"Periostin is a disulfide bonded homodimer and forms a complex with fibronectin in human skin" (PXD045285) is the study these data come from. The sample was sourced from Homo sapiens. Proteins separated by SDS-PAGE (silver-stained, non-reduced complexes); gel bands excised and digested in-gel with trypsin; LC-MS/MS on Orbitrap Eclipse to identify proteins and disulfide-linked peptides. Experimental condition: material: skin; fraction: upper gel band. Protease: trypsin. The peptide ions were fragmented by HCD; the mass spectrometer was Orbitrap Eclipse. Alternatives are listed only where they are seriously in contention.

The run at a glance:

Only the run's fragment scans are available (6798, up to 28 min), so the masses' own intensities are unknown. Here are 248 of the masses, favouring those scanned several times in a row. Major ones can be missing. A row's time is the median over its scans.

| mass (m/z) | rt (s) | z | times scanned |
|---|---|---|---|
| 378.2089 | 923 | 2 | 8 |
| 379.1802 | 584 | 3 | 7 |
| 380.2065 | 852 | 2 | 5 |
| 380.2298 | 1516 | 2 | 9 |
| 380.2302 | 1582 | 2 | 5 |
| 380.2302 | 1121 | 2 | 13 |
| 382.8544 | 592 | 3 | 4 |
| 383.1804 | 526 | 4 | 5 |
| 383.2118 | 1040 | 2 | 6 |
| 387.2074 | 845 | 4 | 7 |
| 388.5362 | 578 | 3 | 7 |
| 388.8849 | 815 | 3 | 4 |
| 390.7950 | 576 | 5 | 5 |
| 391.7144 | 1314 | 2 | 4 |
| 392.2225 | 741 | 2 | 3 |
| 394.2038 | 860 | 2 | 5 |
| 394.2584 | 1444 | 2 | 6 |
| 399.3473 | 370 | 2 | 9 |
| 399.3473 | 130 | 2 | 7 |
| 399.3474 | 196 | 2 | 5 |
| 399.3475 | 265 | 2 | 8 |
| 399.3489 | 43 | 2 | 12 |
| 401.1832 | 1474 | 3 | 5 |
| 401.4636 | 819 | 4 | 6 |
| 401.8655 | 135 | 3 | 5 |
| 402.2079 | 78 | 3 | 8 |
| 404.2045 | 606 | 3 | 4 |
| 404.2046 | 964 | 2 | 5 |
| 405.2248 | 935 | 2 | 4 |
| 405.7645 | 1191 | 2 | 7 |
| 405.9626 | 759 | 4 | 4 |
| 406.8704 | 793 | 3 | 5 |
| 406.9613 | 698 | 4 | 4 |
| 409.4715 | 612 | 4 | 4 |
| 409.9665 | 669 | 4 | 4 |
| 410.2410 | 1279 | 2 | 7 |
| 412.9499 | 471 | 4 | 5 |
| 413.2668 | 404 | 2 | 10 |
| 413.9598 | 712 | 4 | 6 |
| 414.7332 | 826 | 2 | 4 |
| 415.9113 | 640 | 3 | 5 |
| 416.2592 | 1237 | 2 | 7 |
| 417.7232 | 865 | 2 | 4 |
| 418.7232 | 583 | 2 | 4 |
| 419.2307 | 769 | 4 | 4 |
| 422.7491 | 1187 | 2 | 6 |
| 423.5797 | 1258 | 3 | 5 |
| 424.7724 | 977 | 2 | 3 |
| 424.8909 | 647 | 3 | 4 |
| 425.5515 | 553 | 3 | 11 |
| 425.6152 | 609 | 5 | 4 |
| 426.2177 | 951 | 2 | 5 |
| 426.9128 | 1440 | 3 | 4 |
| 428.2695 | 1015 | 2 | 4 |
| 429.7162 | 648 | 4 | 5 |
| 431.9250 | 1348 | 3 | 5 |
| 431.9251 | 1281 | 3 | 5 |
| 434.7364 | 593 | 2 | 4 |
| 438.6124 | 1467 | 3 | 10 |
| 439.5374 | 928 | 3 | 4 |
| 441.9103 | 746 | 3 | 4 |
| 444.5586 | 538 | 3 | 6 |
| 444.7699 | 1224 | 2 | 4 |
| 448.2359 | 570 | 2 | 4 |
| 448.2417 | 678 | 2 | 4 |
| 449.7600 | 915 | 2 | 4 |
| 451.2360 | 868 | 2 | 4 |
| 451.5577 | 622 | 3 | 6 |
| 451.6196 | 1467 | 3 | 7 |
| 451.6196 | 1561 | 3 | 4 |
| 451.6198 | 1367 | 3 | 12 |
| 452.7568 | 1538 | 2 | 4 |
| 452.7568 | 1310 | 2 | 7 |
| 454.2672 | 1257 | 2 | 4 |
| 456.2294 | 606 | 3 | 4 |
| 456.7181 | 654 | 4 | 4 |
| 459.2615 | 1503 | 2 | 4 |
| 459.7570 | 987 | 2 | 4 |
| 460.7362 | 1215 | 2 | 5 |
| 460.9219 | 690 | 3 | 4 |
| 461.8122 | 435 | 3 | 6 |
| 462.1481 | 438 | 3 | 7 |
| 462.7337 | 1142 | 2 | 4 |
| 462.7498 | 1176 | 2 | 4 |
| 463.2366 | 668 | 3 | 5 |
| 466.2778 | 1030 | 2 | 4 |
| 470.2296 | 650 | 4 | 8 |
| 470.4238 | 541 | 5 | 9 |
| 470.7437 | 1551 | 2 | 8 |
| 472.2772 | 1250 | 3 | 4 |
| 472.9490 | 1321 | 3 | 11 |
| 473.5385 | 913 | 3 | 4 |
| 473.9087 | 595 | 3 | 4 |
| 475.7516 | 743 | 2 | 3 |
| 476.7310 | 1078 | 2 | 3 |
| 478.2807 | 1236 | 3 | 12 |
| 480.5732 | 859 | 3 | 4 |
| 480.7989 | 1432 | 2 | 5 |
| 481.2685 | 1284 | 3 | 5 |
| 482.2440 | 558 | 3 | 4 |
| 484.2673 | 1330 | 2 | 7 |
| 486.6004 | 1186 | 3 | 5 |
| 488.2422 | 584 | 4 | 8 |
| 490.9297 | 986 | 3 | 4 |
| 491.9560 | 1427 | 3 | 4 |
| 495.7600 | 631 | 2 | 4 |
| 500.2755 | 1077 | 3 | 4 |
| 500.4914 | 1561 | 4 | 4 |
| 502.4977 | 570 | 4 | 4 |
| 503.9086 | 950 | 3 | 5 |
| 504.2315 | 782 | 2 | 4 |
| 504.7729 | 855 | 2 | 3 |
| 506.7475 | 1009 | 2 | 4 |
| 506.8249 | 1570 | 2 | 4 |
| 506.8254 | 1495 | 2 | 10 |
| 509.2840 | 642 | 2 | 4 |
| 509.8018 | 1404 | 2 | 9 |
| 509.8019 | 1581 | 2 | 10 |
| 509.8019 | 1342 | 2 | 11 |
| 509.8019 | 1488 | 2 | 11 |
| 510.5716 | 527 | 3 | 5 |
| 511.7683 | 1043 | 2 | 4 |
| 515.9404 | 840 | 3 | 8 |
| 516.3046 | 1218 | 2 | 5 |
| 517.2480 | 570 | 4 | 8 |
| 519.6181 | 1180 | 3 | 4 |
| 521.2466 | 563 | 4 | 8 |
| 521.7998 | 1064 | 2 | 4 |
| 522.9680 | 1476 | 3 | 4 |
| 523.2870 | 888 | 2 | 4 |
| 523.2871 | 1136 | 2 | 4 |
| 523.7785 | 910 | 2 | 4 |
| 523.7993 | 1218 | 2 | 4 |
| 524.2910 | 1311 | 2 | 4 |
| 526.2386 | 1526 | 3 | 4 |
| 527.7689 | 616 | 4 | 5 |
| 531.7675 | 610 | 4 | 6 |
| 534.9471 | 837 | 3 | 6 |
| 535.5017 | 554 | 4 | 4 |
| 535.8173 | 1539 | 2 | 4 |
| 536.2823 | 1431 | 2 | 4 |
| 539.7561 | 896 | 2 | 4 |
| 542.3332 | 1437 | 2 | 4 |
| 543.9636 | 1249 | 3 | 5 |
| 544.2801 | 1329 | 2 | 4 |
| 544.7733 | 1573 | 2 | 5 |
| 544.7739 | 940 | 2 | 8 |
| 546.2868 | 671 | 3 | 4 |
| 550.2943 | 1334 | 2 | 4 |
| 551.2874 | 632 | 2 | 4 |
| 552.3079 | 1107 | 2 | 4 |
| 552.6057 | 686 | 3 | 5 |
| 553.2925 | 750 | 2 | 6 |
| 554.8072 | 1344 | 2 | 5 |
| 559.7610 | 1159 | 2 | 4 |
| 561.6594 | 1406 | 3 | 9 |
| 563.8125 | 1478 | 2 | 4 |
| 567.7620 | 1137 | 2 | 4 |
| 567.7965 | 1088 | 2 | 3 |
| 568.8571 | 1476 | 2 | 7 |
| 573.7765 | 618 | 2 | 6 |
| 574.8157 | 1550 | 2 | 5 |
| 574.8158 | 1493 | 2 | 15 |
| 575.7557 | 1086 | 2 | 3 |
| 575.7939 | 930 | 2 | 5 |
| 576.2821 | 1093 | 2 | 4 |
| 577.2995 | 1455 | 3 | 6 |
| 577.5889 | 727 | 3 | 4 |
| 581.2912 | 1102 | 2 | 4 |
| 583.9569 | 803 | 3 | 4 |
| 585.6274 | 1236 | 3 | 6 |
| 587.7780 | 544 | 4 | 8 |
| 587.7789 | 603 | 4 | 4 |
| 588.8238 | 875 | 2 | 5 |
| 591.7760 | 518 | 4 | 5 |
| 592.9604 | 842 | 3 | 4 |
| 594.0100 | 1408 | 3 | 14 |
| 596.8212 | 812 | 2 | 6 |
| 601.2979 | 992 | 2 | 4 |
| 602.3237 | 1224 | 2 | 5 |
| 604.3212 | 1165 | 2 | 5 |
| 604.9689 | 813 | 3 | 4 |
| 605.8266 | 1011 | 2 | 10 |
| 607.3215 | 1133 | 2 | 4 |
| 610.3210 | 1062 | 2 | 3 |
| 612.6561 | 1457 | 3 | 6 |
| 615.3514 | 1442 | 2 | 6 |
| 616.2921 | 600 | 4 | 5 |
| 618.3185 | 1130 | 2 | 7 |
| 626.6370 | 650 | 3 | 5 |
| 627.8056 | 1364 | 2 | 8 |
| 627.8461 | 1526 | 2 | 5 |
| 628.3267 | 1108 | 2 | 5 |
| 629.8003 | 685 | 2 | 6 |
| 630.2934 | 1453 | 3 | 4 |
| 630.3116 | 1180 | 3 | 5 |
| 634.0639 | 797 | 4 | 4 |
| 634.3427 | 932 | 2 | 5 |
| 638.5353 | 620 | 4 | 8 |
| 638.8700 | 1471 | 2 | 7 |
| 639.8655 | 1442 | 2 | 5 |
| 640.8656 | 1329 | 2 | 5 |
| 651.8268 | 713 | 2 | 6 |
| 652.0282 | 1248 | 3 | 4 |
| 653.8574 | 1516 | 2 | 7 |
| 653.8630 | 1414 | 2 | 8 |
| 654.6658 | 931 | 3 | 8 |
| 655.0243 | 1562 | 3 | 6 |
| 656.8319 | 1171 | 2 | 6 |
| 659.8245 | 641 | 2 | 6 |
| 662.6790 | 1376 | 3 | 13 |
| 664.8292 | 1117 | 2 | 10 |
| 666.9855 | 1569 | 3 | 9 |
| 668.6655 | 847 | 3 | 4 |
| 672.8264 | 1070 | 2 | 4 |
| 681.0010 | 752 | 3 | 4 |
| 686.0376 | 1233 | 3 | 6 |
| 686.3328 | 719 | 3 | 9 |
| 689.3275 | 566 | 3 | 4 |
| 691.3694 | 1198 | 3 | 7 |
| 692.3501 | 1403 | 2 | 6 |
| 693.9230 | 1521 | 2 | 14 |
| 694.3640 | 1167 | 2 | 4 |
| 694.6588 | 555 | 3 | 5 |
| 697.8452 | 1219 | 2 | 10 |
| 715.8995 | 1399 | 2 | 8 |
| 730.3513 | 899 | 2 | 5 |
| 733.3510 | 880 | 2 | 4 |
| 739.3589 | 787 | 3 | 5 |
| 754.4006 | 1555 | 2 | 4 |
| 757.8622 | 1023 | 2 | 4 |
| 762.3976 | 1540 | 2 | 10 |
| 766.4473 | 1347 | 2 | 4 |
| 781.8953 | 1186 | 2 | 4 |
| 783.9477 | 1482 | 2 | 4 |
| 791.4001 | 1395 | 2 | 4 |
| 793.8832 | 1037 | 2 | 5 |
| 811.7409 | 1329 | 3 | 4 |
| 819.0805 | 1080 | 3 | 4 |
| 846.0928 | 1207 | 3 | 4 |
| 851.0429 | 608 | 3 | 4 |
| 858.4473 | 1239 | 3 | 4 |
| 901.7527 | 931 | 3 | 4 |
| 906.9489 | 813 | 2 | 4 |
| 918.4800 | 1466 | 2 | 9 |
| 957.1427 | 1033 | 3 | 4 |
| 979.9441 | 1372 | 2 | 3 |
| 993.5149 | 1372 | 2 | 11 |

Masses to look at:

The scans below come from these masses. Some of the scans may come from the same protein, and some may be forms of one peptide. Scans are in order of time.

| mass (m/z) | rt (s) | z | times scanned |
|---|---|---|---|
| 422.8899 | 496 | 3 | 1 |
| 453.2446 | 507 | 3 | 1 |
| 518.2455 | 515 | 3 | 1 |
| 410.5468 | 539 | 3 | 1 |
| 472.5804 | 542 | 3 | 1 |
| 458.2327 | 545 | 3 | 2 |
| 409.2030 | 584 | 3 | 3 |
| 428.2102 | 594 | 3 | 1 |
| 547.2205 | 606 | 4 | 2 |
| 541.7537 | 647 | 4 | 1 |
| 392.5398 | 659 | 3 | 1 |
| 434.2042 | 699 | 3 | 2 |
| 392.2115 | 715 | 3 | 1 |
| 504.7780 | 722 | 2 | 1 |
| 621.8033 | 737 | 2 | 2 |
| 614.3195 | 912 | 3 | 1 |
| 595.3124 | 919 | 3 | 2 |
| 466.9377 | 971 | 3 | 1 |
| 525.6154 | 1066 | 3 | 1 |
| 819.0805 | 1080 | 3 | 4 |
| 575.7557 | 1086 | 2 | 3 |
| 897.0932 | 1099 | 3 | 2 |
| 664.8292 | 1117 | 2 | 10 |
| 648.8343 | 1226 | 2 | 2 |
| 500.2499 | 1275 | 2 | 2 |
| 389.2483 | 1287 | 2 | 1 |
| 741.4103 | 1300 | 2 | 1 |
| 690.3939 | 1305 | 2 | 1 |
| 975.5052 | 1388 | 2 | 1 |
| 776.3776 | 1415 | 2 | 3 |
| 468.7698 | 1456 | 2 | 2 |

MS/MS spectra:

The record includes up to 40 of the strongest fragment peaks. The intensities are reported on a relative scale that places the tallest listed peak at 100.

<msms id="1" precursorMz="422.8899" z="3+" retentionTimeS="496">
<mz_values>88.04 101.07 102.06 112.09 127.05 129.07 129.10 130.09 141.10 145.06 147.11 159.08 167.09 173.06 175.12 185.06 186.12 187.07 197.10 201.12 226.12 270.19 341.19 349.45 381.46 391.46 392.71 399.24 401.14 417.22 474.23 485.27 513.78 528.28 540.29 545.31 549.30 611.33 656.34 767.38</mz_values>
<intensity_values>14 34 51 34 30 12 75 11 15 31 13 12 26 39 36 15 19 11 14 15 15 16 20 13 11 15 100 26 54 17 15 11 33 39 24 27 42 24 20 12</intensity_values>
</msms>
Leading candidate: RLEEQAAQH[Carbamidomethyl]K
Estimated probability: 90%
Protein: Plectin (PLEC, Q15149)
What each peak is:
m/z 129.10: y1-H2O
m/z 102.06: imm(E)
m/z 528.28: b4
m/z 112.09: imm(R-NH3)
m/z 101.07: imm(Q)
m/z 399.24: b3
m/z 540.29: y4
m/z 611.33: y5
m/z 341.19: y2
m/z 656.34: b5
m/z 417.22: p-NH3+++
m/z 270.19: b2
m/z 147.11: y1
m/z 130.09: y1-NH3

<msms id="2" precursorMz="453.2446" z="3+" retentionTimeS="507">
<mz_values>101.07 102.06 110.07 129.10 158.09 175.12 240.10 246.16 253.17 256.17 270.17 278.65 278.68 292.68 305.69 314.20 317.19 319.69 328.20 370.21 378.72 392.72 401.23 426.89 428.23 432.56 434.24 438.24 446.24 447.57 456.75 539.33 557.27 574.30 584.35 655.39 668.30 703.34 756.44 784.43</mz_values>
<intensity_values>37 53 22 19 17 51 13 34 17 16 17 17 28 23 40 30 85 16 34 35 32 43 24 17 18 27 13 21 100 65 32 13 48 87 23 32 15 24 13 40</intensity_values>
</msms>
Leading candidate: LRK[Carbamidomethyl]EAEQEAAR
Estimated probability: 45%
Other contenders: [Carbamidomethyl]-LRKEAEQEAAR 20%; LRKE[Carbamidomethyl]AEQEAAR 10%
Protein: Plectin (PLEC, Q15149), if the peptide is right
What each peak is for the leading candidate:
m/z 446.24: y4
m/z 574.30: y5
m/z 317.19: y3
m/z 447.57: p-NH3+++
m/z 102.06: imm(E)
m/z 175.12: y1
m/z 557.27: y5-NH3
m/z 392.72: b6++
m/z 784.43: b6
m/z 101.07: imm(Q)
m/z 328.20: b5++
m/z 246.16: y2
m/z 456.75: b7++
m/z 655.39: b5
m/z 703.34: y6
m/z 584.35: b4
m/z 292.68: b4++
m/z 428.23: y4-H2O
m/z 253.17: b2-NH3
m/z 158.09: y1-NH3
m/z 278.65: y5-H2O++
m/z 319.69: b5-NH3++
m/z 756.44: a6

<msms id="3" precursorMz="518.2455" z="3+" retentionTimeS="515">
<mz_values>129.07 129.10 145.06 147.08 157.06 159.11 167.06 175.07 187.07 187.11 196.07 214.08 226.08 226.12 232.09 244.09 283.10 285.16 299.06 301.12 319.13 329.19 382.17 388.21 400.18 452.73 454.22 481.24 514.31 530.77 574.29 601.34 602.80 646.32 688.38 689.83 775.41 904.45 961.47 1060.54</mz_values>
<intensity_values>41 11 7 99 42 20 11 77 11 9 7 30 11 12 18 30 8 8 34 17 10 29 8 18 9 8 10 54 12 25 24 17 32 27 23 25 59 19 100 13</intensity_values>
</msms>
Leading candidate: SSSSGSVGESSSK[Carbamidomethyl]GPR
Estimated probability: 75%
Protein: Keratin, type I cytoskeletal 10 (KRT10, P13645) (or a close relative), if the peptide is right
What each peak is:
m/z 961.47: y9
m/z 147.08: a2
m/z 175.07: b2
m/z 775.41: y7
m/z 481.24: y9++
m/z 157.06: b2-H2O
m/z 602.80: y12++
m/z 244.09: b3-H2O
m/z 214.08: int SSG-H2O
m/z 329.19: y3
m/z 646.32: y13++
m/z 530.77: y10++
m/z 689.83: y14++
m/z 574.29: y11++
m/z 688.38: y6
m/z 159.11: int SV-CO
m/z 904.45: y8
m/z 232.09: int SSG
m/z 388.21: y7++
m/z 601.34: y5
m/z 1060.54: y10
m/z 514.31: y4
m/z 187.07: int GE
m/z 319.13: int SSSG
m/z 187.11: int SV
m/z 452.73: y8++
m/z 145.06: int SG

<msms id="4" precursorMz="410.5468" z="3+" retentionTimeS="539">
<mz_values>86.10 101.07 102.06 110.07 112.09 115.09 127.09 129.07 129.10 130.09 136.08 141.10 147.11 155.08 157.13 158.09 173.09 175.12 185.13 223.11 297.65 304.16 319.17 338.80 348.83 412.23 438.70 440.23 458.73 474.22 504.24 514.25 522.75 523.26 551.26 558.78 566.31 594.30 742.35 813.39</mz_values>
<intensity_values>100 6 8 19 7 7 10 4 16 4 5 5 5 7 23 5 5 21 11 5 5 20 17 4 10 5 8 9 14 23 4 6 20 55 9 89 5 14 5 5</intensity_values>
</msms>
Leading candidate: LAEQQRAEER
Estimated probability: 99%
Protein: Plectin (PLEC, Q15149)
What each peak is:
m/z 86.10: imm(L/I)
m/z 558.78: y9++
m/z 523.26: y8++
m/z 157.13: a2
m/z 175.12: y1
m/z 304.16: y2
m/z 458.73: y7++
m/z 185.13: b2
m/z 102.06: imm(E)
m/z 112.09: imm(R-NH3)
m/z 514.25: y8-H2O++
m/z 101.07: imm(Q)
m/z 158.09: y1-NH3
m/z 504.24: y4

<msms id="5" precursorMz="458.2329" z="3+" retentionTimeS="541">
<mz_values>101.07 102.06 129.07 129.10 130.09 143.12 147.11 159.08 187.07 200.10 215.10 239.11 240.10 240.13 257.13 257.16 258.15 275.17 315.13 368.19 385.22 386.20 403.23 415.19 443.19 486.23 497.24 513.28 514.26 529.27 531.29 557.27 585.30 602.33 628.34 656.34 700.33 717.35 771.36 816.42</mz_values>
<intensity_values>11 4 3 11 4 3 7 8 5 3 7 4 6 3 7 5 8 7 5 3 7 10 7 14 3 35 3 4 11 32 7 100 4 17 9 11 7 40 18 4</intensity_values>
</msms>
Leading candidate: REEAAVDAQQQK
Estimated probability: 99%
Protein: Plectin (PLEC, Q15149)
What each peak is:
m/z 557.27: b5
m/z 717.35: y6
m/z 486.23: b4
m/z 529.27: a5
m/z 771.36: b7
m/z 602.33: y5
m/z 415.19: b3
m/z 101.07: imm(Q)
m/z 129.10: y1-H2O
m/z 656.34: b6
m/z 514.26: y4-NH3
m/z 386.20: y3-NH3
m/z 628.34: a6
m/z 159.08: int DA-CO
m/z 258.15: y2-NH3
m/z 385.22: y3-H2O
m/z 531.29: y4
m/z 215.10: int VD
m/z 147.11: y1
m/z 275.17: y2
m/z 700.33: y6-NH3
m/z 257.13: int QQ
m/z 403.23: y3
m/z 187.07: int DA
m/z 315.13: int DAQ
m/z 257.16: y2-H2O
m/z 513.28: y4-H2O
m/z 130.09: y1-NH3
m/z 816.42: y7
m/z 585.30: y5-NH3
m/z 102.06: imm(E)
m/z 443.19: int DAQQ
m/z 200.10: int AQ

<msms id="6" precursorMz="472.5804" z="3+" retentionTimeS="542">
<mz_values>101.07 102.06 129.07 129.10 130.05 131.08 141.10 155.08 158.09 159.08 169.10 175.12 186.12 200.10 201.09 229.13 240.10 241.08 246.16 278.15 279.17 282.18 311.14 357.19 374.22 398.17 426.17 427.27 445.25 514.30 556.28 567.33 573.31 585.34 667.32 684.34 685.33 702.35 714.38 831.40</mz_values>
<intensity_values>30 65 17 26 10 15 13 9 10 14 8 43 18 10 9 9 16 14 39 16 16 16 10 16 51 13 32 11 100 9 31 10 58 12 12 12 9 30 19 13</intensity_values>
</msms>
Leading candidate: [Carbamidomethyl]-LKQSAEEQAQAR
Estimated probability: 65%
Other contenders: LK[Carbamidomethyl]QSAEEQAQAR 10%
Protein: Plectin (PLEC, Q15149), if the peptide is right
What each peak is for the leading candidate:
m/z 445.25: y4
m/z 102.06: imm(E)
m/z 573.31: y5
m/z 374.22: y3
m/z 175.12: y1
m/z 246.16: y2
m/z 556.28: y5-NH3
m/z 101.07: imm(Q)
m/z 702.35: y6
m/z 714.38: b6
m/z 282.18: b2-NH3
m/z 357.19: y3-NH3
m/z 131.08: int SA-CO
m/z 159.08: int SA
m/z 831.40: y7
m/z 141.10: b2-H2O++
m/z 585.34: b5
m/z 684.34: y6-H2O
m/z 427.27: b3
m/z 158.09: y1-NH3
m/z 200.10: int QA
m/z 567.33: b5-H2O
m/z 514.30: b4
m/z 201.09: int AE
m/z 685.33: y6-NH3
m/z 229.13: y2-NH3

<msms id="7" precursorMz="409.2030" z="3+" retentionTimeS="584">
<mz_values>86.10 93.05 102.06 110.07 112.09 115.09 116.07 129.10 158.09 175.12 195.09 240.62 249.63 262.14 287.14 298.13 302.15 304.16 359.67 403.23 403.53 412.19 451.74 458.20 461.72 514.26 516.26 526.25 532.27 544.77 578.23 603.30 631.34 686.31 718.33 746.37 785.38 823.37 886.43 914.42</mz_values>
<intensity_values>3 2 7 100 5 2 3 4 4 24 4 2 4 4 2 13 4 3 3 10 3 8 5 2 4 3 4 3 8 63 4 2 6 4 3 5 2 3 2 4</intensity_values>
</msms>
Leading candidate: HGERDVEVER
Estimated probability: 99%
Protein: Plectin (PLEC, Q15149)
What each peak is:
m/z 110.07: imm(H)
m/z 544.77: y9++
m/z 175.12: y1
m/z 298.13: b5++
m/z 403.23: y3
m/z 532.27: y4
m/z 412.19: b7++
m/z 102.06: imm(E)
m/z 631.34: y5
m/z 112.09: imm(R-NH3)
m/z 451.74: y7++
m/z 746.37: y6
m/z 578.23: b5-NH3
m/z 195.09: b2
m/z 516.26: y8++
m/z 158.09: y1-NH3
m/z 461.72: b8++
m/z 823.37: b7
m/z 526.25: b9++
m/z 304.16: y2
m/z 514.26: y4-H2O
m/z 458.20: int GERD
m/z 240.62: b4++
m/z 287.14: y2-NH3

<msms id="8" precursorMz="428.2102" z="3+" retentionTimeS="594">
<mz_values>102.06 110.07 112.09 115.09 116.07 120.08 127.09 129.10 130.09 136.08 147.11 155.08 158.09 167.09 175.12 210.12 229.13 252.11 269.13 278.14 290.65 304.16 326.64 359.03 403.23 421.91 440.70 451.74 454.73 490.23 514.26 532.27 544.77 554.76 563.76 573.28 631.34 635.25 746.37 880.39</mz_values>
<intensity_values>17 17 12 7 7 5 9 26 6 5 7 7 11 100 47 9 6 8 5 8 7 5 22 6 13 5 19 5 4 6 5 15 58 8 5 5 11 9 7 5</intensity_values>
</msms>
Leading candidate: [Carbamidomethyl]-HGERDVEVER
Estimated probability: 40%
Other contenders: H[Carbamidomethyl]GERDVEVER 35%
Protein: Plectin (PLEC, Q15149), if the peptide is right
What each peak is for the leading candidate:
m/z 167.09: a1
m/z 544.77: y9++
m/z 175.12: y1
m/z 326.64: b5++
m/z 440.70: b7++
m/z 102.06: imm(E)
m/z 110.07: imm(H)
m/z 532.27: y4
m/z 403.23: y3
m/z 112.09: imm(R-NH3)
m/z 631.34: y5
m/z 158.09: y1-NH3
m/z 635.25: b5-NH3
m/z 554.76: b9++
m/z 252.11: b2
m/z 746.37: y6
m/z 490.23: b8++
m/z 514.26: y4-H2O
m/z 880.39: b7
m/z 304.16: y2
m/z 451.74: y7++

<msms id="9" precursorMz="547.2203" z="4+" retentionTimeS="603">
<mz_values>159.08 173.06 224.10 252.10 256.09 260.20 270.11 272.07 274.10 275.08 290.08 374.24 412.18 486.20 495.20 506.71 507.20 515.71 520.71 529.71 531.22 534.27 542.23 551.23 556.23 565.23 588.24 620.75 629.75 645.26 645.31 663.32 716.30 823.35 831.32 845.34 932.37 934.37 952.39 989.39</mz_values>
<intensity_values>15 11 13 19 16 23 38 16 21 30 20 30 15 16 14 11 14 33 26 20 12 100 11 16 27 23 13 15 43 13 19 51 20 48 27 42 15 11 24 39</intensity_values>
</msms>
Leading candidate: no peptide assigned

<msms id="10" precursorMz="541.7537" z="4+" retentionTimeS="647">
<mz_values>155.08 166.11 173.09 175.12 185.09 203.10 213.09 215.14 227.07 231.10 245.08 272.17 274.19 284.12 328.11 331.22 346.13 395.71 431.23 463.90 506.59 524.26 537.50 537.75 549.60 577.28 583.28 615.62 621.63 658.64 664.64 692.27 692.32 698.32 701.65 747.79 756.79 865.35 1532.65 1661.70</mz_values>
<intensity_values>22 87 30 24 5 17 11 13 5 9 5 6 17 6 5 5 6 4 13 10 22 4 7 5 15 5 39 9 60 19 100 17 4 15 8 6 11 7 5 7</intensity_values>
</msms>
Leading candidate: ATEDTEQGREGEATATADRR
Estimated probability: 99%
Protein: Protein AHNAK2 (AHNAK2, Q8IVF2)
What each peak is:
m/z 664.64: y18+++
m/z 166.11: y2++
m/z 621.63: y17+++
m/z 583.28: y16+++
m/z 173.09: b2
m/z 175.12: y1
m/z 155.08: b2-H2O
m/z 506.59: y14+++
m/z 203.10: int TE-CO
m/z 549.60: y15+++
m/z 698.32: y19+++
m/z 431.23: y8++
m/z 213.09: int TE-H2O
m/z 463.90: y13+++
m/z 231.10: int TE
m/z 537.50: p-NH3++++
m/z 284.12: b3-H2O
m/z 346.13: int TED
m/z 245.08: int ED
m/z 227.07: int ED-H2O
m/z 331.22: y2
m/z 328.11: int TED-H2O
m/z 537.75: p-NH3++++ isotope
m/z 524.26: y10++
m/z 395.71: y7++

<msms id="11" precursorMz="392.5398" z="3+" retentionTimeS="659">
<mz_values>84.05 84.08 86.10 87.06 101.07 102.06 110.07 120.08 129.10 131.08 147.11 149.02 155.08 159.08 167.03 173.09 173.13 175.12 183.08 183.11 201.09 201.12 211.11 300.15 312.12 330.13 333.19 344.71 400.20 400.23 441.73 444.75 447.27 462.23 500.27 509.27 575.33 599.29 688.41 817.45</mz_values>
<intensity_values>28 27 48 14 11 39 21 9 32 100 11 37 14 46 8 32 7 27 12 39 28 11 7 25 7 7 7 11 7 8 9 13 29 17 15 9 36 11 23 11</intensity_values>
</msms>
Leading candidate: SAEAELQSK[Carbamidomethyl]R
Estimated probability: 75%
Protein: Plectin (PLEC, Q15149), if the peptide is right
What each peak is:
m/z 131.08: a2
m/z 86.10: imm(L/I)
m/z 159.08: b2
m/z 102.06: imm(E)
m/z 575.33: y4
m/z 173.09: int AE-CO
m/z 447.27: y3
m/z 84.05: imm(E-H2O)
m/z 201.09: int AE
m/z 175.12: y1
m/z 688.41: y5
m/z 500.27: y8-H2O++
m/z 444.75: y7++
m/z 183.08: int AE-H2O
m/z 344.71: y5++
m/z 101.07: imm(Q)
m/z 817.45: y6
m/z 509.27: y8++
m/z 400.23: y6-H2O++
m/z 330.13: int EAE
m/z 312.12: int EAE-H2O

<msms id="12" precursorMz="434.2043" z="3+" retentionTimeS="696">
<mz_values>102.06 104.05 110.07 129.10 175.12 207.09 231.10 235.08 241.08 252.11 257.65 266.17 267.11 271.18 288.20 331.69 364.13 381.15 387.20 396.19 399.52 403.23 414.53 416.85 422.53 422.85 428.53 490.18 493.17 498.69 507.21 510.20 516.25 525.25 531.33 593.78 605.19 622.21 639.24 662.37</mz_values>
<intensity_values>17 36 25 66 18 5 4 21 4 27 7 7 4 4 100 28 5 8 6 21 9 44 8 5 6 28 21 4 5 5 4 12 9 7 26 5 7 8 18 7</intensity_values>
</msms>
Leading candidate: NHEEEMKDLR
Estimated probability: 99%
Protein: Keratin, type I cytoskeletal 10 (KRT10, P13645) (or a close relative)
What each peak is:
m/z 288.20: y2
m/z 403.23: y3
m/z 104.05: imm(M)
m/z 331.69: y5++
m/z 252.11: b2
m/z 531.33: y4
m/z 110.07: imm(H)
m/z 428.53: p-NH3+++
m/z 396.19: y9+++
m/z 235.08: b2-NH3
m/z 175.12: y1
m/z 639.24: b5
m/z 102.06: imm(E)
m/z 510.20: b4
m/z 516.25: y8-H2O++
m/z 622.21: b5-NH3
m/z 381.15: b3
m/z 257.65: y4-NH3++
m/z 525.25: y8++
m/z 662.37: y5
m/z 266.17: y4++
m/z 387.20: y6-H2O++
m/z 493.17: b4-NH3
m/z 364.13: b3-NH3
m/z 498.69: b8-NH3++
m/z 593.78: y9++
m/z 267.11: int HE
m/z 271.18: y2-NH3
m/z 507.21: b8++

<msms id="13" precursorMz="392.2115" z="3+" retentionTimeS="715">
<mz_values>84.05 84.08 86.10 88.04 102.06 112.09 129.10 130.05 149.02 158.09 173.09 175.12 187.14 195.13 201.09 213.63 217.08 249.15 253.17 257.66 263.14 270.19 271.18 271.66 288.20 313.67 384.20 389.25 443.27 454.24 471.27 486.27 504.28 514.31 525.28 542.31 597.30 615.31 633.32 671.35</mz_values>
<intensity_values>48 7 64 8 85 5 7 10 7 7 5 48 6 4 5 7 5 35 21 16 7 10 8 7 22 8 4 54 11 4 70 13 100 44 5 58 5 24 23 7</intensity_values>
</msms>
Leading candidate: IRSNAEDTLR
Estimated probability: 99%
Protein: Plectin (PLEC, Q15149)
What each peak is:
m/z 504.28: y4
m/z 102.06: imm(E)
m/z 471.27: b4
m/z 86.10: imm(L/I)
m/z 542.31: b5
m/z 389.25: y3
m/z 84.05: imm(E-H2O)
m/z 175.12: y1
m/z 514.31: a5
m/z 615.31: y5-H2O
m/z 633.32: y5
m/z 288.20: y2
m/z 253.17: b2-NH3
m/z 486.27: y4-H2O
m/z 443.27: a4
m/z 270.19: b2
m/z 271.18: y2-NH3
m/z 88.04: imm(D)
m/z 263.14: b5-NH3++
m/z 158.09: y1-NH3
m/z 271.66: b5++
m/z 671.35: b6
m/z 201.09: int AE
m/z 525.28: b5-NH3
m/z 173.09: int AE-CO
m/z 112.09: imm(R-NH3)
m/z 217.08: int DT
m/z 454.24: b4-NH3
m/z 195.13: y3++

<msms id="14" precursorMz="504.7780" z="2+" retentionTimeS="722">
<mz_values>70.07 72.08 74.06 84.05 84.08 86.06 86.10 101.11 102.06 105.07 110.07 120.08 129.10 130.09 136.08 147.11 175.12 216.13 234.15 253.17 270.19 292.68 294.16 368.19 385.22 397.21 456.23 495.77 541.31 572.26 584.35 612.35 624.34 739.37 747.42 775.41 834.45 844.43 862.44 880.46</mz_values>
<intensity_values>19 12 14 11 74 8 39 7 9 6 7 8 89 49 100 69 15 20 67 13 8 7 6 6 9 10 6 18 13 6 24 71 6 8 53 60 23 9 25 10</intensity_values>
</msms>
Leading candidate: LRDVGAYSK
Estimated probability: 99%
Protein: Plectin (PLEC, Q15149)
What each peak is:
m/z 136.08: imm(Y)
m/z 129.10: y1-H2O
m/z 84.08: imm(K-NH3)
m/z 612.35: b6
m/z 147.11: y1
m/z 234.15: y2
m/z 775.41: b7
m/z 747.42: a7
m/z 130.09: y1-NH3
m/z 86.10: imm(L/I)
m/z 862.44: b8
m/z 584.35: a6
m/z 834.45: a8
m/z 216.13: y2-H2O
m/z 495.77: p-H2O++
m/z 253.17: b2-NH3
m/z 541.31: b5
m/z 72.08: imm(V)
m/z 397.21: y3
m/z 385.22: b3
m/z 844.43: b8-H2O
m/z 270.19: b2
m/z 739.37: y7
m/z 101.11: imm(K)
m/z 624.34: y6
m/z 368.19: b3-NH3

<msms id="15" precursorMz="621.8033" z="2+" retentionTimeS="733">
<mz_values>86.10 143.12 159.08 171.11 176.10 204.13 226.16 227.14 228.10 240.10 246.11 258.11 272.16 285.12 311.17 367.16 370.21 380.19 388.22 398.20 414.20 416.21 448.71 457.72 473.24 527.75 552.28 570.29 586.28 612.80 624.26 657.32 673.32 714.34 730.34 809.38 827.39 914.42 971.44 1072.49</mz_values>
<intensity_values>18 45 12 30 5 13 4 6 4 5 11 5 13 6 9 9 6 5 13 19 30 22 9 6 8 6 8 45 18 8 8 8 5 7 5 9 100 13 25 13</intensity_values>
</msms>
Leading candidate: GLTGSP[Oxidation]GSPGPDGK
Estimated probability: 65%
Other contenders: GLTGSPGSP[Oxidation]GPDGK 10%
Protein: Collagen alpha-1(I) chain (COL1A1, P02452), if the peptide is right
What each peak is for the leading candidate:
m/z 827.39: b10
m/z 143.12: a2
m/z 570.29: y6
m/z 414.20: y9++
m/z 171.11: b2
m/z 971.44: y11
m/z 416.21: b5
m/z 398.20: b5-H2O
m/z 86.10: imm(L/I)
m/z 586.28: b7
m/z 388.22: a5
m/z 914.42: y10
m/z 1072.49: y12
m/z 272.16: b3
m/z 204.13: y2
m/z 159.08: int TG
m/z 246.11: int TGS
m/z 448.71: y10-H2O++
m/z 367.16: int PGPD
m/z 809.38: b10-H2O
m/z 311.17: b4-H2O
m/z 657.32: y7
m/z 473.24: y5
m/z 612.80: p-H2O++
m/z 552.28: y6-H2O
m/z 714.34: y8
m/z 457.72: y10++
m/z 527.75: y12-H2O++
m/z 673.32: b8
m/z 240.10: int GSP[Oxidation]-H2O
m/z 258.11: int GSP[Oxidation]
m/z 228.10: int TGS-H2O

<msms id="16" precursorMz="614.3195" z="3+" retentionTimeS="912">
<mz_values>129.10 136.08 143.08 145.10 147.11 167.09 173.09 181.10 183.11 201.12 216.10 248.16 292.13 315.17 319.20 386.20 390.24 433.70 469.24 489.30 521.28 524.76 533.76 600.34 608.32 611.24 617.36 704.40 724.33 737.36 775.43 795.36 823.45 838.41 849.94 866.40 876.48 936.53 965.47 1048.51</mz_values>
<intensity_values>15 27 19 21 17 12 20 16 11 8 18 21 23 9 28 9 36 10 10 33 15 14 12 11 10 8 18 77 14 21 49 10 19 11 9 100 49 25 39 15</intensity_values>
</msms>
Leading candidate: AALAH[Carbamidomethyl]SEEVTASQVAATK
Estimated probability: 70%
Protein: Plectin (PLEC, Q15149), if the peptide is right
What each peak is:
m/z 866.40: b8
m/z 704.40: y7
m/z 876.48: y9
m/z 775.43: y8
m/z 965.47: b9
m/z 390.24: y4
m/z 489.30: y5
m/z 319.20: y3
m/z 248.16: y2
m/z 737.36: b7
m/z 145.10: int TA-CO
m/z 173.09: int TA
m/z 143.08: b2
m/z 617.36: y6
m/z 216.10: int SQ
m/z 147.11: y1
m/z 521.28: b5
m/z 1048.51: b10-H2O
m/z 129.10: y1-H2O
m/z 524.76: b10-H2O++
m/z 533.76: b10++
m/z 838.41: a8
m/z 600.34: y6-NH3
m/z 183.11: int VT-H2O
m/z 608.32: b6
m/z 433.70: b8++
m/z 315.17: int SQV
m/z 386.20: int ASQV
m/z 849.94: y16++
m/z 201.12: int VT

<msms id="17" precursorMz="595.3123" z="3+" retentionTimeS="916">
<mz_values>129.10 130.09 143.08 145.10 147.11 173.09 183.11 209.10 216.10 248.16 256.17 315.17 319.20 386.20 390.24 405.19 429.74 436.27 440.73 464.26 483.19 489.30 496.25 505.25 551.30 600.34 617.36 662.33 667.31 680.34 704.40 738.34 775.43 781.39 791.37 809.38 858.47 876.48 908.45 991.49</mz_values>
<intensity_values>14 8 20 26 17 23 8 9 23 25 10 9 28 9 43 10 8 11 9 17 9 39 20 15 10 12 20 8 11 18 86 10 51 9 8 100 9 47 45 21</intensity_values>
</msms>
Leading candidate: AALAHSEEVTASQVAATK
Estimated probability: 99%
Protein: Plectin (PLEC, Q15149)
What each peak is:
m/z 809.38: b8
m/z 704.40: y7
m/z 775.43: y8
m/z 876.48: y9
m/z 908.45: b9
m/z 390.24: y4
m/z 489.30: y5
m/z 319.20: y3
m/z 145.10: int TA-CO
m/z 248.16: y2
m/z 216.10: int SQ
m/z 173.09: int TA
m/z 991.49: b10-H2O
m/z 143.08: b2
m/z 496.25: b10-H2O++
m/z 617.36: y6
m/z 680.34: b7
m/z 464.26: b5
m/z 147.11: y1
m/z 505.25: b10++
m/z 129.10: y1-H2O
m/z 600.34: y6-NH3
m/z 436.27: a5
m/z 405.19: b8++
m/z 256.17: b3
m/z 551.30: b6
m/z 315.17: int SQV
m/z 386.20: int ASQV
m/z 483.19: int HSEE
m/z 858.47: y9-H2O
m/z 781.39: a8
m/z 209.10: int AH
m/z 130.09: y1-NH3
m/z 662.33: b7-H2O
m/z 791.37: b8-H2O
m/z 429.74: y9-H2O++

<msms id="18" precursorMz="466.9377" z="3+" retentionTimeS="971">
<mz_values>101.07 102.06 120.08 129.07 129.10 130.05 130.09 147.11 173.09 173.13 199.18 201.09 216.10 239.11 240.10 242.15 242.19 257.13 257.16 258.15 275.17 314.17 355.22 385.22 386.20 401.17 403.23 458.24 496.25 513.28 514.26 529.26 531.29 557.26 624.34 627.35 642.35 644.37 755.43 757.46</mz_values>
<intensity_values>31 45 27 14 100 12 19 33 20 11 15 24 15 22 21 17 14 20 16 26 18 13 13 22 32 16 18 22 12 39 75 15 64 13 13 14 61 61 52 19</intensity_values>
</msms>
Leading candidate: LKAEAELLQQQK
Estimated probability: 99%
Protein: Plectin (PLEC, Q15149)
What each peak is:
m/z 129.10: y1-H2O
m/z 514.26: y4-NH3
m/z 531.29: y4
m/z 644.37: y5
m/z 642.35: b6
m/z 755.43: b7
m/z 102.06: imm(E)
m/z 513.28: y4-H2O
m/z 147.11: y1
m/z 386.20: y3-NH3
m/z 101.07: imm(Q)
m/z 258.15: y2-NH3
m/z 201.09: int AE
m/z 385.22: y3-H2O
m/z 257.13: int QQ
m/z 173.09: int AE-CO
m/z 757.46: y6
m/z 130.09: y1-NH3
m/z 403.23: y3
m/z 275.17: y2
m/z 242.15: int LQ
m/z 401.17: int AEAE
m/z 257.16: y2-H2O
m/z 627.35: y5-NH3
m/z 242.19: b2
m/z 624.34: b6-H2O
m/z 314.17: y5-NH3++

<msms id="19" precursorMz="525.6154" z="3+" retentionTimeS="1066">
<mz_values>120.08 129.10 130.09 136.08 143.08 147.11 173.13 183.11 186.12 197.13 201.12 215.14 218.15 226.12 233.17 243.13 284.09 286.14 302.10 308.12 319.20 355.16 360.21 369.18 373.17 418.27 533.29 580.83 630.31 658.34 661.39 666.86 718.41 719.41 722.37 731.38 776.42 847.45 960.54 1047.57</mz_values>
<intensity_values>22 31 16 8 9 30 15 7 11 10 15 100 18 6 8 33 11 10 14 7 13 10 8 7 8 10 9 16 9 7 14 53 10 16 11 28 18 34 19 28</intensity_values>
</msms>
Leading candidate: LEGDLSLADKDVTAK
Estimated probability: 99%
Protein: Protein AHNAK2 (AHNAK2, Q8IVF2)
What each peak is:
m/z 215.14: a2
m/z 666.86: y13++
m/z 847.45: y8
m/z 243.13: b2
m/z 129.10: y1-H2O
m/z 147.11: y1
m/z 1047.57: y10
m/z 731.38: y14++
m/z 960.54: y9
m/z 218.15: y2
m/z 776.42: y7
m/z 130.09: y1-NH3
m/z 580.83: y11++
m/z 201.12: y2-NH3
m/z 661.39: y6
m/z 302.10: int EGD
m/z 319.20: y3
m/z 284.09: int EGD-H2O
m/z 722.37: y14-H2O++
m/z 418.27: y4
m/z 286.14: int GDL
m/z 533.29: y5
m/z 373.17: int GDLS
m/z 658.34: y13-NH3++

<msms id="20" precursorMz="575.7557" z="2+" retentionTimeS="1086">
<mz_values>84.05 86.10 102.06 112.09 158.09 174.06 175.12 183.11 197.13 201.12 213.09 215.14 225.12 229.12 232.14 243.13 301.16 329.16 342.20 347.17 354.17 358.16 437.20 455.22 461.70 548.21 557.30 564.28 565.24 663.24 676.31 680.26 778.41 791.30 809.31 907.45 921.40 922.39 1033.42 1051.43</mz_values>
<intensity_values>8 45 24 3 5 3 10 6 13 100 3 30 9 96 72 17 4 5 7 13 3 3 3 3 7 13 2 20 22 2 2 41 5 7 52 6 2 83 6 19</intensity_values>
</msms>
Leading candidate: VELQC[Carbamidomethyl]EC[Carbamidomethyl]GR
Estimated probability: 95%
Protein: Transcriptional repressor NF-X1 (NFX1, Q12986)
What each peak is:
m/z 201.12: a2
m/z 229.12: b2
m/z 922.39: y7
m/z 232.14: y2
m/z 809.31: y6
m/z 86.10: imm(L/I)
m/z 215.14: int EL-CO
m/z 102.06: imm(E)
m/z 1051.43: y8
m/z 243.13: int EL
m/z 175.12: y1
m/z 225.12: int EL-H2O
m/z 84.05: imm(E-H2O)
m/z 791.30: y6-H2O
m/z 461.70: y7++
m/z 342.20: b3
m/z 1033.42: y8-H2O
m/z 158.09: y1-NH3
m/z 112.09: imm(R-NH3)
m/z 663.24: y5-H2O

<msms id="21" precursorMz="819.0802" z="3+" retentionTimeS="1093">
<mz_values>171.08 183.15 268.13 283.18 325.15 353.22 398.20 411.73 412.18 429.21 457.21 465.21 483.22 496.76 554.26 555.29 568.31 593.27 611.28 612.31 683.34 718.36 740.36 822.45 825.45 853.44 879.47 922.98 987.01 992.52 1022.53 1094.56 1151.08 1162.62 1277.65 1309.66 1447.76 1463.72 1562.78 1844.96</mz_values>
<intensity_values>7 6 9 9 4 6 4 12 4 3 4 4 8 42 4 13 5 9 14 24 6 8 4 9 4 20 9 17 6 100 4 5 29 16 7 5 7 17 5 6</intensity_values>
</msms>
Leading candidate: unknown

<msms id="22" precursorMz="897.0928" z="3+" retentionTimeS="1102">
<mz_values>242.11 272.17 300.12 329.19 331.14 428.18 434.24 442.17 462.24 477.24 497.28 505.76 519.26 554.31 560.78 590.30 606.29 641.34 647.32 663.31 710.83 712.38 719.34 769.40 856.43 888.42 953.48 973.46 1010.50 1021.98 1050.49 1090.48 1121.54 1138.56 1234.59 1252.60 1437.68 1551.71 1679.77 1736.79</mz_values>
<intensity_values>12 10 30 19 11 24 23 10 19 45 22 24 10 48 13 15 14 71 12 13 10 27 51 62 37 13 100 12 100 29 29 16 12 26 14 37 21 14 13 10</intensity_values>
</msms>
Leading candidate: GFSGLQGPP[Oxidation]GPPGSP[Oxidation]GEQGPSGASGPAGPR
Estimated probability: 65%
Protein: Collagen alpha-1(I) chain (COL1A1, P02452), if the peptide is right
What each peak is:
m/z 953.48: y11
m/z 1010.50: y12
m/z 641.34: y7
m/z 769.40: y9
m/z 719.34: y16++
m/z 554.31: y6
m/z 477.24: y11++
m/z 1252.60: b14
m/z 856.43: y10
m/z 300.12: int P[Oxidation]GE
m/z 1021.98: y23++
m/z 1050.49: y24++
m/z 712.38: y8
m/z 1138.56: y13
m/z 505.76: y12++
m/z 428.18: int P[Oxidation]GEQ
m/z 434.24: a5
m/z 497.28: y5
m/z 1437.68: y16
m/z 329.19: y3
m/z 462.24: b5
m/z 590.30: b6
m/z 1551.71: b17
m/z 1234.59: b14-H2O
m/z 888.42: y20++
m/z 560.78: y13-H2O++
m/z 1679.77: b18
m/z 1121.54: y13-NH3
m/z 647.32: b7
m/z 242.11: int PGS
m/z 973.46: y22++
m/z 331.14: b4-H2O
m/z 710.83: y16-NH3++
m/z 272.17: y2
m/z 519.26: int PP[Oxidation]GPPG
m/z 1736.79: b19

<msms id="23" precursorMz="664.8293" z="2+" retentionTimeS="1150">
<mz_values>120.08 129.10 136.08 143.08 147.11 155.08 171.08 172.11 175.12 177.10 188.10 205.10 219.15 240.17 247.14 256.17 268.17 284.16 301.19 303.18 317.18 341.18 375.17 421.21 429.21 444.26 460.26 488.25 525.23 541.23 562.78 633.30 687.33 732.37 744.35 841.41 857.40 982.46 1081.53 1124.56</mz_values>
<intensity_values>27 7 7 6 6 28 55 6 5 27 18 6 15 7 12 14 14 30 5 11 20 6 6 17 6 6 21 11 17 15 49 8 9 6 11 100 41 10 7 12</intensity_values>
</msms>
Leading candidate: GFP[Oxidation]GLPGPSGEP[Oxidation]GK
Estimated probability: 70%
Protein: Collagen alpha-1(I) chain (COL1A1, P02452) (or a close relative), if the peptide is right
What each peak is:
m/z 841.41: y9
m/z 171.08: int P[Oxidation]G
m/z 562.78: y12++
m/z 284.16: int P[Oxidation]GL
m/z 155.08: int PG
m/z 177.10: a2
m/z 120.08: imm(F)
m/z 460.26: a5
m/z 317.18: y3
m/z 421.21: y9++
m/z 525.23: int PGPSGE
m/z 541.23: int PSGEP[Oxidation]G
m/z 268.17: int GLP
m/z 1124.56: y12
m/z 744.35: y8
m/z 488.25: b5
m/z 687.33: y7
m/z 129.10: y1-H2O
m/z 375.17: b4
m/z 205.10: b2
m/z 147.11: y1
m/z 143.08: int P[Oxidation]G-CO

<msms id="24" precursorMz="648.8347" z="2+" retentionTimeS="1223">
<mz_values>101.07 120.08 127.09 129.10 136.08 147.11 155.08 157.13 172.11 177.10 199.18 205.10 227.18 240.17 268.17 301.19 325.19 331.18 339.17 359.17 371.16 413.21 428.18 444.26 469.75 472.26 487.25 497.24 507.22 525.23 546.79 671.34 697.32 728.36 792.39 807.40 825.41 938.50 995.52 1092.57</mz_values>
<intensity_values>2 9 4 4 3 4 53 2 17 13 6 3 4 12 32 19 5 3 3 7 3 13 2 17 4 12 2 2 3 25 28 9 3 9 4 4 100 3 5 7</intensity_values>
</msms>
Leading candidate: GFPGLPGPSGEPGK
Estimated probability: 99%
Protein: Collagen alpha-1(I) chain (COL1A1, P02452) (or a close relative)
What each peak is:
m/z 825.41: y9
m/z 155.08: int PG
m/z 268.17: int PGL
m/z 546.79: y12++
m/z 525.23: int PGPSGE
m/z 301.19: y3
m/z 444.26: a5
m/z 177.10: a2
m/z 413.21: y9++
m/z 472.26: b5
m/z 120.08: imm(F)
m/z 671.34: y7
m/z 728.36: y8
m/z 359.17: b4
m/z 1092.57: y12
m/z 995.52: y11
m/z 325.19: int GLPG
m/z 807.40: y9-H2O
m/z 147.11: y1
m/z 129.10: y1-H2O
m/z 127.09: int PG-CO
m/z 469.75: y10++
m/z 339.17: int PGPS
m/z 371.16: int PSGE
m/z 205.10: b2
m/z 331.18: a4
m/z 938.50: y10
m/z 487.25: y5

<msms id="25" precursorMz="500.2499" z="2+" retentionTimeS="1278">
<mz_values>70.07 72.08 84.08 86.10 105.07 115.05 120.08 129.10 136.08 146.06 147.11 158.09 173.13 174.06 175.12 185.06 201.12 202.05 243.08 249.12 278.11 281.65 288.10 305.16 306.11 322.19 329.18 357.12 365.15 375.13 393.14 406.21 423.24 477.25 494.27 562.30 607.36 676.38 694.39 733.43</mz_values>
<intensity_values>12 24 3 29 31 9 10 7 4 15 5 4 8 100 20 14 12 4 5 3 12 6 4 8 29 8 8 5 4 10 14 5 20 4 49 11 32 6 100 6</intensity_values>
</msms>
Leading candidate: SW[Dioxidation]SLATFR
Estimated probability: 90%
Protein: Plectin (PLEC, Q15149)
What each peak is:
m/z 694.39: y6
m/z 494.27: y4
m/z 607.36: y5
m/z 306.11: b2
m/z 86.10: imm(L/I)
m/z 423.24: y3
m/z 175.12: y1
m/z 393.14: b3
m/z 201.12: int SL
m/z 278.11: a2
m/z 375.13: b3-H2O
m/z 120.08: imm(F)
m/z 322.19: y2
m/z 305.16: y2-NH3
m/z 173.13: int SL-CO
m/z 676.38: y6-H2O
m/z 406.21: y3-NH3
m/z 288.10: b2-H2O
m/z 158.09: y1-NH3
m/z 477.25: y4-NH3
m/z 365.15: a3
m/z 249.12: int TF

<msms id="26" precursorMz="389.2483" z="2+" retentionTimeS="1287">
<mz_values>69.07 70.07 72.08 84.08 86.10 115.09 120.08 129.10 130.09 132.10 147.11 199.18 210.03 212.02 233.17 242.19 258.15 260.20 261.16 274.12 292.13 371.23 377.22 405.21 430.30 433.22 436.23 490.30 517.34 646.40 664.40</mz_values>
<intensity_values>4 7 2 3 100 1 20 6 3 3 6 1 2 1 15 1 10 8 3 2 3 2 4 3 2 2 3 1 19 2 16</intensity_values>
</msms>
Leading candidate: LFSGILK
Estimated probability: 80%
Other contenders: IFSGLLK 15%
Protein: DNA-dependent protein kinase catalytic subunit (PRKDC, P78527) (or a close relative)
What each peak is for the leading candidate:
m/z 86.10: imm(L/I)
m/z 120.08: imm(F)
m/z 517.34: y5
m/z 664.40: y6
m/z 233.17: a2
m/z 258.15: int SGI
m/z 260.20: y2
m/z 147.11: y1
m/z 129.10: y1-H2O
m/z 377.22: a4
m/z 405.21: b4
m/z 261.16: b2
m/z 84.08: imm(K-NH3)
m/z 130.09: y1-NH3
m/z 292.13: int FSG
m/z 430.30: y4
m/z 274.12: int FSG-H2O
m/z 371.23: int SGIL
m/z 646.40: y6-H2O
m/z 242.19: y2-H2O

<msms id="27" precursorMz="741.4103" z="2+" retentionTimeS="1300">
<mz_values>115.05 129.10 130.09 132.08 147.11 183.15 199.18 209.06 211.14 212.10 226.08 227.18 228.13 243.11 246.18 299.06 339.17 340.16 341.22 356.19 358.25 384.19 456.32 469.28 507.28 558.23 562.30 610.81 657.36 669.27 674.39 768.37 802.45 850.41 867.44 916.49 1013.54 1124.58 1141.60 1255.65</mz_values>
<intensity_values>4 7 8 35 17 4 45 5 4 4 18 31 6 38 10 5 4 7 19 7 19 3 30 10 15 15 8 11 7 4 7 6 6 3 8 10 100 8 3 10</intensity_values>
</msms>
Leading candidate: LLNQPNQW[Dioxidation]PLVK
Estimated probability: 90%
Protein: Junction plakoglobin (JUP, P14923)
What each peak is:
m/z 1013.54: y8
m/z 199.18: a2
m/z 243.11: int NQ
m/z 227.18: b2
m/z 456.32: y4
m/z 341.22: b3
m/z 147.11: y1
m/z 507.28: y8++
m/z 558.23: int PNQW[Dioxidation]
m/z 246.18: y2
m/z 469.28: b4
m/z 916.49: y7
m/z 1255.65: y10
m/z 1124.58: y9-NH3
m/z 130.09: y1-NH3
m/z 129.10: y1-H2O
m/z 356.19: int LNQ
m/z 674.39: y5
m/z 657.36: y5-NH3
m/z 340.16: int NQP
m/z 802.45: y6
m/z 768.37: int PNQW[Dioxidation]PL
m/z 228.13: int LN
m/z 211.14: int PL
m/z 212.10: int PN
m/z 183.15: int PL-CO
m/z 1141.60: y9

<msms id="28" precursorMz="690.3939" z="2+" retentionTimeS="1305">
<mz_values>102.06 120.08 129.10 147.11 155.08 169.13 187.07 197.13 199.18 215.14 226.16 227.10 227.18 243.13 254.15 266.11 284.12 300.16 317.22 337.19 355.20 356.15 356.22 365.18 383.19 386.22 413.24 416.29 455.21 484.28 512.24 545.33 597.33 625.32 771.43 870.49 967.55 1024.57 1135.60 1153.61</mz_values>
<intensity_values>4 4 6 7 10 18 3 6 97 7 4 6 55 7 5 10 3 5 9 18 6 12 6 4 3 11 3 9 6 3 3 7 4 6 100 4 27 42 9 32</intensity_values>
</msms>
Leading candidate: LLEGPVPEEVGLK
Estimated probability: 99%
Protein: Protein AHNAK2 (AHNAK2, Q8IVF2)
What each peak is:
m/z 771.43: y7
m/z 199.18: a2
m/z 227.18: b2
m/z 1024.57: y10
m/z 1153.61: y11
m/z 967.55: y9
m/z 169.13: int PV-CO
m/z 356.15: int PEE
m/z 386.22: y7++
m/z 266.11: int EGP-H2O
m/z 155.08: int GP
m/z 1135.60: y11-H2O
m/z 416.29: y4
m/z 317.22: y3
m/z 243.13: int LE
m/z 215.14: int LE-CO
m/z 545.33: y5
m/z 147.11: y1
m/z 455.21: int VPEE
m/z 197.13: int PV
m/z 356.22: b3
m/z 227.10: int PE
m/z 129.10: y1-H2O
m/z 625.32: int PEEVGL
m/z 300.16: int LEG
m/z 254.15: int GPV
m/z 870.49: y8
m/z 102.06: imm(E)
m/z 383.19: int EGPV
m/z 413.24: b4
m/z 284.12: int EGP
m/z 187.07: int EG
m/z 512.24: int PEEVG
m/z 484.28: y9++

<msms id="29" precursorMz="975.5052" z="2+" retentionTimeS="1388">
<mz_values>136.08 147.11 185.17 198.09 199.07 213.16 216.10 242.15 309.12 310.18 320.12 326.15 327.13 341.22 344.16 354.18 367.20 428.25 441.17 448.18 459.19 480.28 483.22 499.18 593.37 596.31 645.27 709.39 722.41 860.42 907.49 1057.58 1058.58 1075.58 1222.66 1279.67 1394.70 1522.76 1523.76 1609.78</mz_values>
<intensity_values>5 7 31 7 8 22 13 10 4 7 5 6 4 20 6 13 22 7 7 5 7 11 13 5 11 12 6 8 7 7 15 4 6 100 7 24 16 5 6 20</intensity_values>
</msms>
Leading candidate: VIQSQDGFPAGQELLGYK
Estimated probability: 99%
Protein: Desmocollin-1 (DSC1, Q08554)
What each peak is:
m/z 1075.58: y10
m/z 185.17: a2
m/z 1279.67: y12
m/z 213.16: b2
m/z 367.20: y3
m/z 1609.78: y15
m/z 341.22: b3
m/z 1394.70: y13
m/z 907.49: y8
m/z 483.22: int PAGQE
m/z 216.10: int QS
m/z 354.18: int PAGQ
m/z 596.31: int PAGQEL
m/z 480.28: y4
m/z 593.37: y5
m/z 242.15: int IQ
m/z 147.11: y1
m/z 459.19: int QSQD
m/z 198.09: int QS-H2O
m/z 428.25: b4
m/z 722.41: y6
m/z 310.18: y2
m/z 1222.66: y11
m/z 860.42: y16-H2O++
m/z 344.16: int QSQ
m/z 326.15: int QSQ-H2O
m/z 1523.76: y14 isotope
m/z 1058.58: y10-H2O isotope
m/z 1522.76: y14
m/z 448.18: int QDGF
m/z 136.08: imm(Y)
m/z 320.12: int DGF
m/z 1057.58: y10-H2O

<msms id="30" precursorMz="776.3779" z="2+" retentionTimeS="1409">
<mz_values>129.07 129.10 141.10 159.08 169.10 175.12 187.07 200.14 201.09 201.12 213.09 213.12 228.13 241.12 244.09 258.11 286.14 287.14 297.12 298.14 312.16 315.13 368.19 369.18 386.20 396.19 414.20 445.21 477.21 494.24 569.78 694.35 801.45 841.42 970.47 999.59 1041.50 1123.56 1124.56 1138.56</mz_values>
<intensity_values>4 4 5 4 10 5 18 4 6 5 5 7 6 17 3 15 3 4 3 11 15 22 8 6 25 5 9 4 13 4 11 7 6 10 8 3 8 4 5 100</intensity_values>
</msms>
Leading candidate: GEAGVPAEFSIW[Dioxidation]TR
Estimated probability: 90%
Protein: Filamin-B (FLNB, O75369)
What each peak is:
m/z 1138.56: y9
m/z 386.20: a5
m/z 315.13: b4
m/z 187.07: b2
m/z 258.11: b3
m/z 477.21: y3-NH3
m/z 569.78: y9++
m/z 298.14: int PAE
m/z 841.42: y6
m/z 169.10: int PA
m/z 414.20: b5
m/z 1041.50: y8
m/z 970.47: y7
m/z 694.35: y5
m/z 228.13: int AGV
m/z 201.09: int EA
m/z 141.10: int PA-CO
m/z 396.19: b5-H2O
m/z 175.12: y1
m/z 201.12: int SI
m/z 287.14: a4
m/z 159.08: a2
m/z 494.24: y3
m/z 445.21: int PAEF
m/z 129.07: int AG
m/z 297.12: b4-H2O

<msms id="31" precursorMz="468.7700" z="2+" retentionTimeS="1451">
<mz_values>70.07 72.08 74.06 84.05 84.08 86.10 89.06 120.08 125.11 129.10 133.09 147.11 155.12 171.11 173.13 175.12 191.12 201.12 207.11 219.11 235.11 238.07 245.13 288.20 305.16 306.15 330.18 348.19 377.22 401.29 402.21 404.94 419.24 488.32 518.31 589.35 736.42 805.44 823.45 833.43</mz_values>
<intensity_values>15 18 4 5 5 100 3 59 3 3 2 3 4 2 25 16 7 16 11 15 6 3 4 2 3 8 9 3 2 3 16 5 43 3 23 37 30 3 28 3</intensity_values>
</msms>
Leading candidate: LSFAVPFR
Estimated probability: 99%
Protein: DNA-dependent protein kinase catalytic subunit (PRKDC, P78527)
What each peak is:
m/z 86.10: imm(L/I)
m/z 120.08: imm(F)
m/z 419.24: y3
m/z 589.35: y5
m/z 736.42: y6
m/z 823.45: y7
m/z 173.13: a2
m/z 518.31: y4
m/z 72.08: imm(V)
m/z 175.12: y1
m/z 402.21: y3-NH3
m/z 201.12: b2
m/z 219.11: int FA
m/z 70.07: imm(P)
m/z 207.11: int SF-CO
m/z 330.18: b3-H2O
m/z 306.15: int SFA
m/z 191.12: int FA-CO
m/z 235.11: int SF
m/z 245.13: int PF
m/z 348.19: b3
m/z 305.16: y2-NH3
m/z 805.44: y7-H2O
m/z 171.11: int AV

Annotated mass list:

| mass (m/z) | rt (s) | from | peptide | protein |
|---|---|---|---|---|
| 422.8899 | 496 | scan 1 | RLEEQAAQH[Carbamidomethyl]K | PLEC |
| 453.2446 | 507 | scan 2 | LRK[Carbamidomethyl]EAEQEAAR (only a guess) | PLEC, if the peptide is right |
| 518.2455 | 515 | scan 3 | SSSSGSVGESSSK[Carbamidomethyl]GPR (uncertain) | KRT10 (or a close relative), if the peptide is right |
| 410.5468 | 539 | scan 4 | LAEQQRAEER | PLEC |
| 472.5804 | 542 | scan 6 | [Carbamidomethyl]-LKQSAEEQAQAR (uncertain) | PLEC, if the peptide is right |
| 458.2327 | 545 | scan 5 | REEAAVDAQQQK | PLEC |
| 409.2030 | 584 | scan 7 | HGERDVEVER | PLEC |
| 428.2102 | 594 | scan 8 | [Carbamidomethyl]-HGERDVEVER (only a guess) | PLEC, if the peptide is right |
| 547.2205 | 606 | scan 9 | unknown | - |
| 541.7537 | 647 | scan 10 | ATEDTEQGREGEATATADRR | AHNAK2 |
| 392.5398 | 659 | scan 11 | SAEAELQSK[Carbamidomethyl]R (uncertain) | PLEC, if the peptide is right |
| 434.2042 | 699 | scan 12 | NHEEEMKDLR | KRT10 (or a close relative) |
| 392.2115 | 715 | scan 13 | IRSNAEDTLR | PLEC |
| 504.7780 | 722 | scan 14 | LRDVGAYSK | PLEC |
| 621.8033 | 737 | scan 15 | GLTGSP[Oxidation]GSPGPDGK (uncertain) | COL1A1, if the peptide is right |
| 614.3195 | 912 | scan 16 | AALAH[Carbamidomethyl]SEEVTASQVAATK (uncertain) | PLEC, if the peptide is right |
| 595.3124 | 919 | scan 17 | AALAHSEEVTASQVAATK | PLEC |
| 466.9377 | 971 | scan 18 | LKAEAELLQQQK | PLEC |
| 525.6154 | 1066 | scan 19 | LEGDLSLADKDVTAK | AHNAK2 |
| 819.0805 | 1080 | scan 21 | unknown | - |
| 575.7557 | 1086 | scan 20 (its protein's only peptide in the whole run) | VELQC[Carbamidomethyl]EC[Carbamidomethyl]GR | NFX1 (rests on one peptide) |
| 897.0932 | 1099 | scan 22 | GFSGLQGPP[Oxidation]GPPGSP[Oxidation]GEQGPSGASGPAGPR (uncertain) | COL1A1, if the peptide is right |
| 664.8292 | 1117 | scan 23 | GFP[Oxidation]GLPGPSGEP[Oxidation]GK (uncertain) | COL1A1 (or a close relative), if the peptide is right |
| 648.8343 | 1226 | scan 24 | GFPGLPGPSGEPGK | COL1A1 (or a close relative) |
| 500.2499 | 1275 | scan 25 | SW[Dioxidation]SLATFR | PLEC |
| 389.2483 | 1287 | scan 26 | LFSGILK (I or L uncertain) | PRKDC (or a close relative) |
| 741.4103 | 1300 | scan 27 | LLNQPNQW[Dioxidation]PLVK | JUP |
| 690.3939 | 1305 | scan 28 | LLEGPVPEEVGLK | AHNAK2 |
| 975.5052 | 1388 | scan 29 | VIQSQDGFPAGQELLGYK | DSC1 |
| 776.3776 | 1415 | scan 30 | GEAGVPAEFSIW[Dioxidation]TR | FLNB |
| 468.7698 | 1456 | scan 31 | LSFAVPFR | PRKDC |

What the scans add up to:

- Scans 1, 4, 5, 7, 13, 14, 17, 18 and 25: 9 peptides of Plectin (PLEC, Q15149). These scans cover residues 1045-1052, 1304-1313, 1487-1496, 1541-1552, 2016-2025, 2088-2097, 2462-2473, 2744-2761 and 4562-4570 of its 4684 residues. Scans 2, 6, 8, 11 and 16 may belong here too.
- Scans 10, 19 and 28: 3 peptides of Protein AHNAK2 (AHNAK2, Q8IVF2). These scans cover residues 605-624, 980-994 and 2221-2233 of its 5795 residues.
- Scans 26 and 31: 2 peptides of DNA-dependent protein kinase catalytic subunit (PRKDC, P78527). These scans cover residues 892-899 and 2812-2818 of its 4128 residues. 1 of the peptides could also come from a close relative.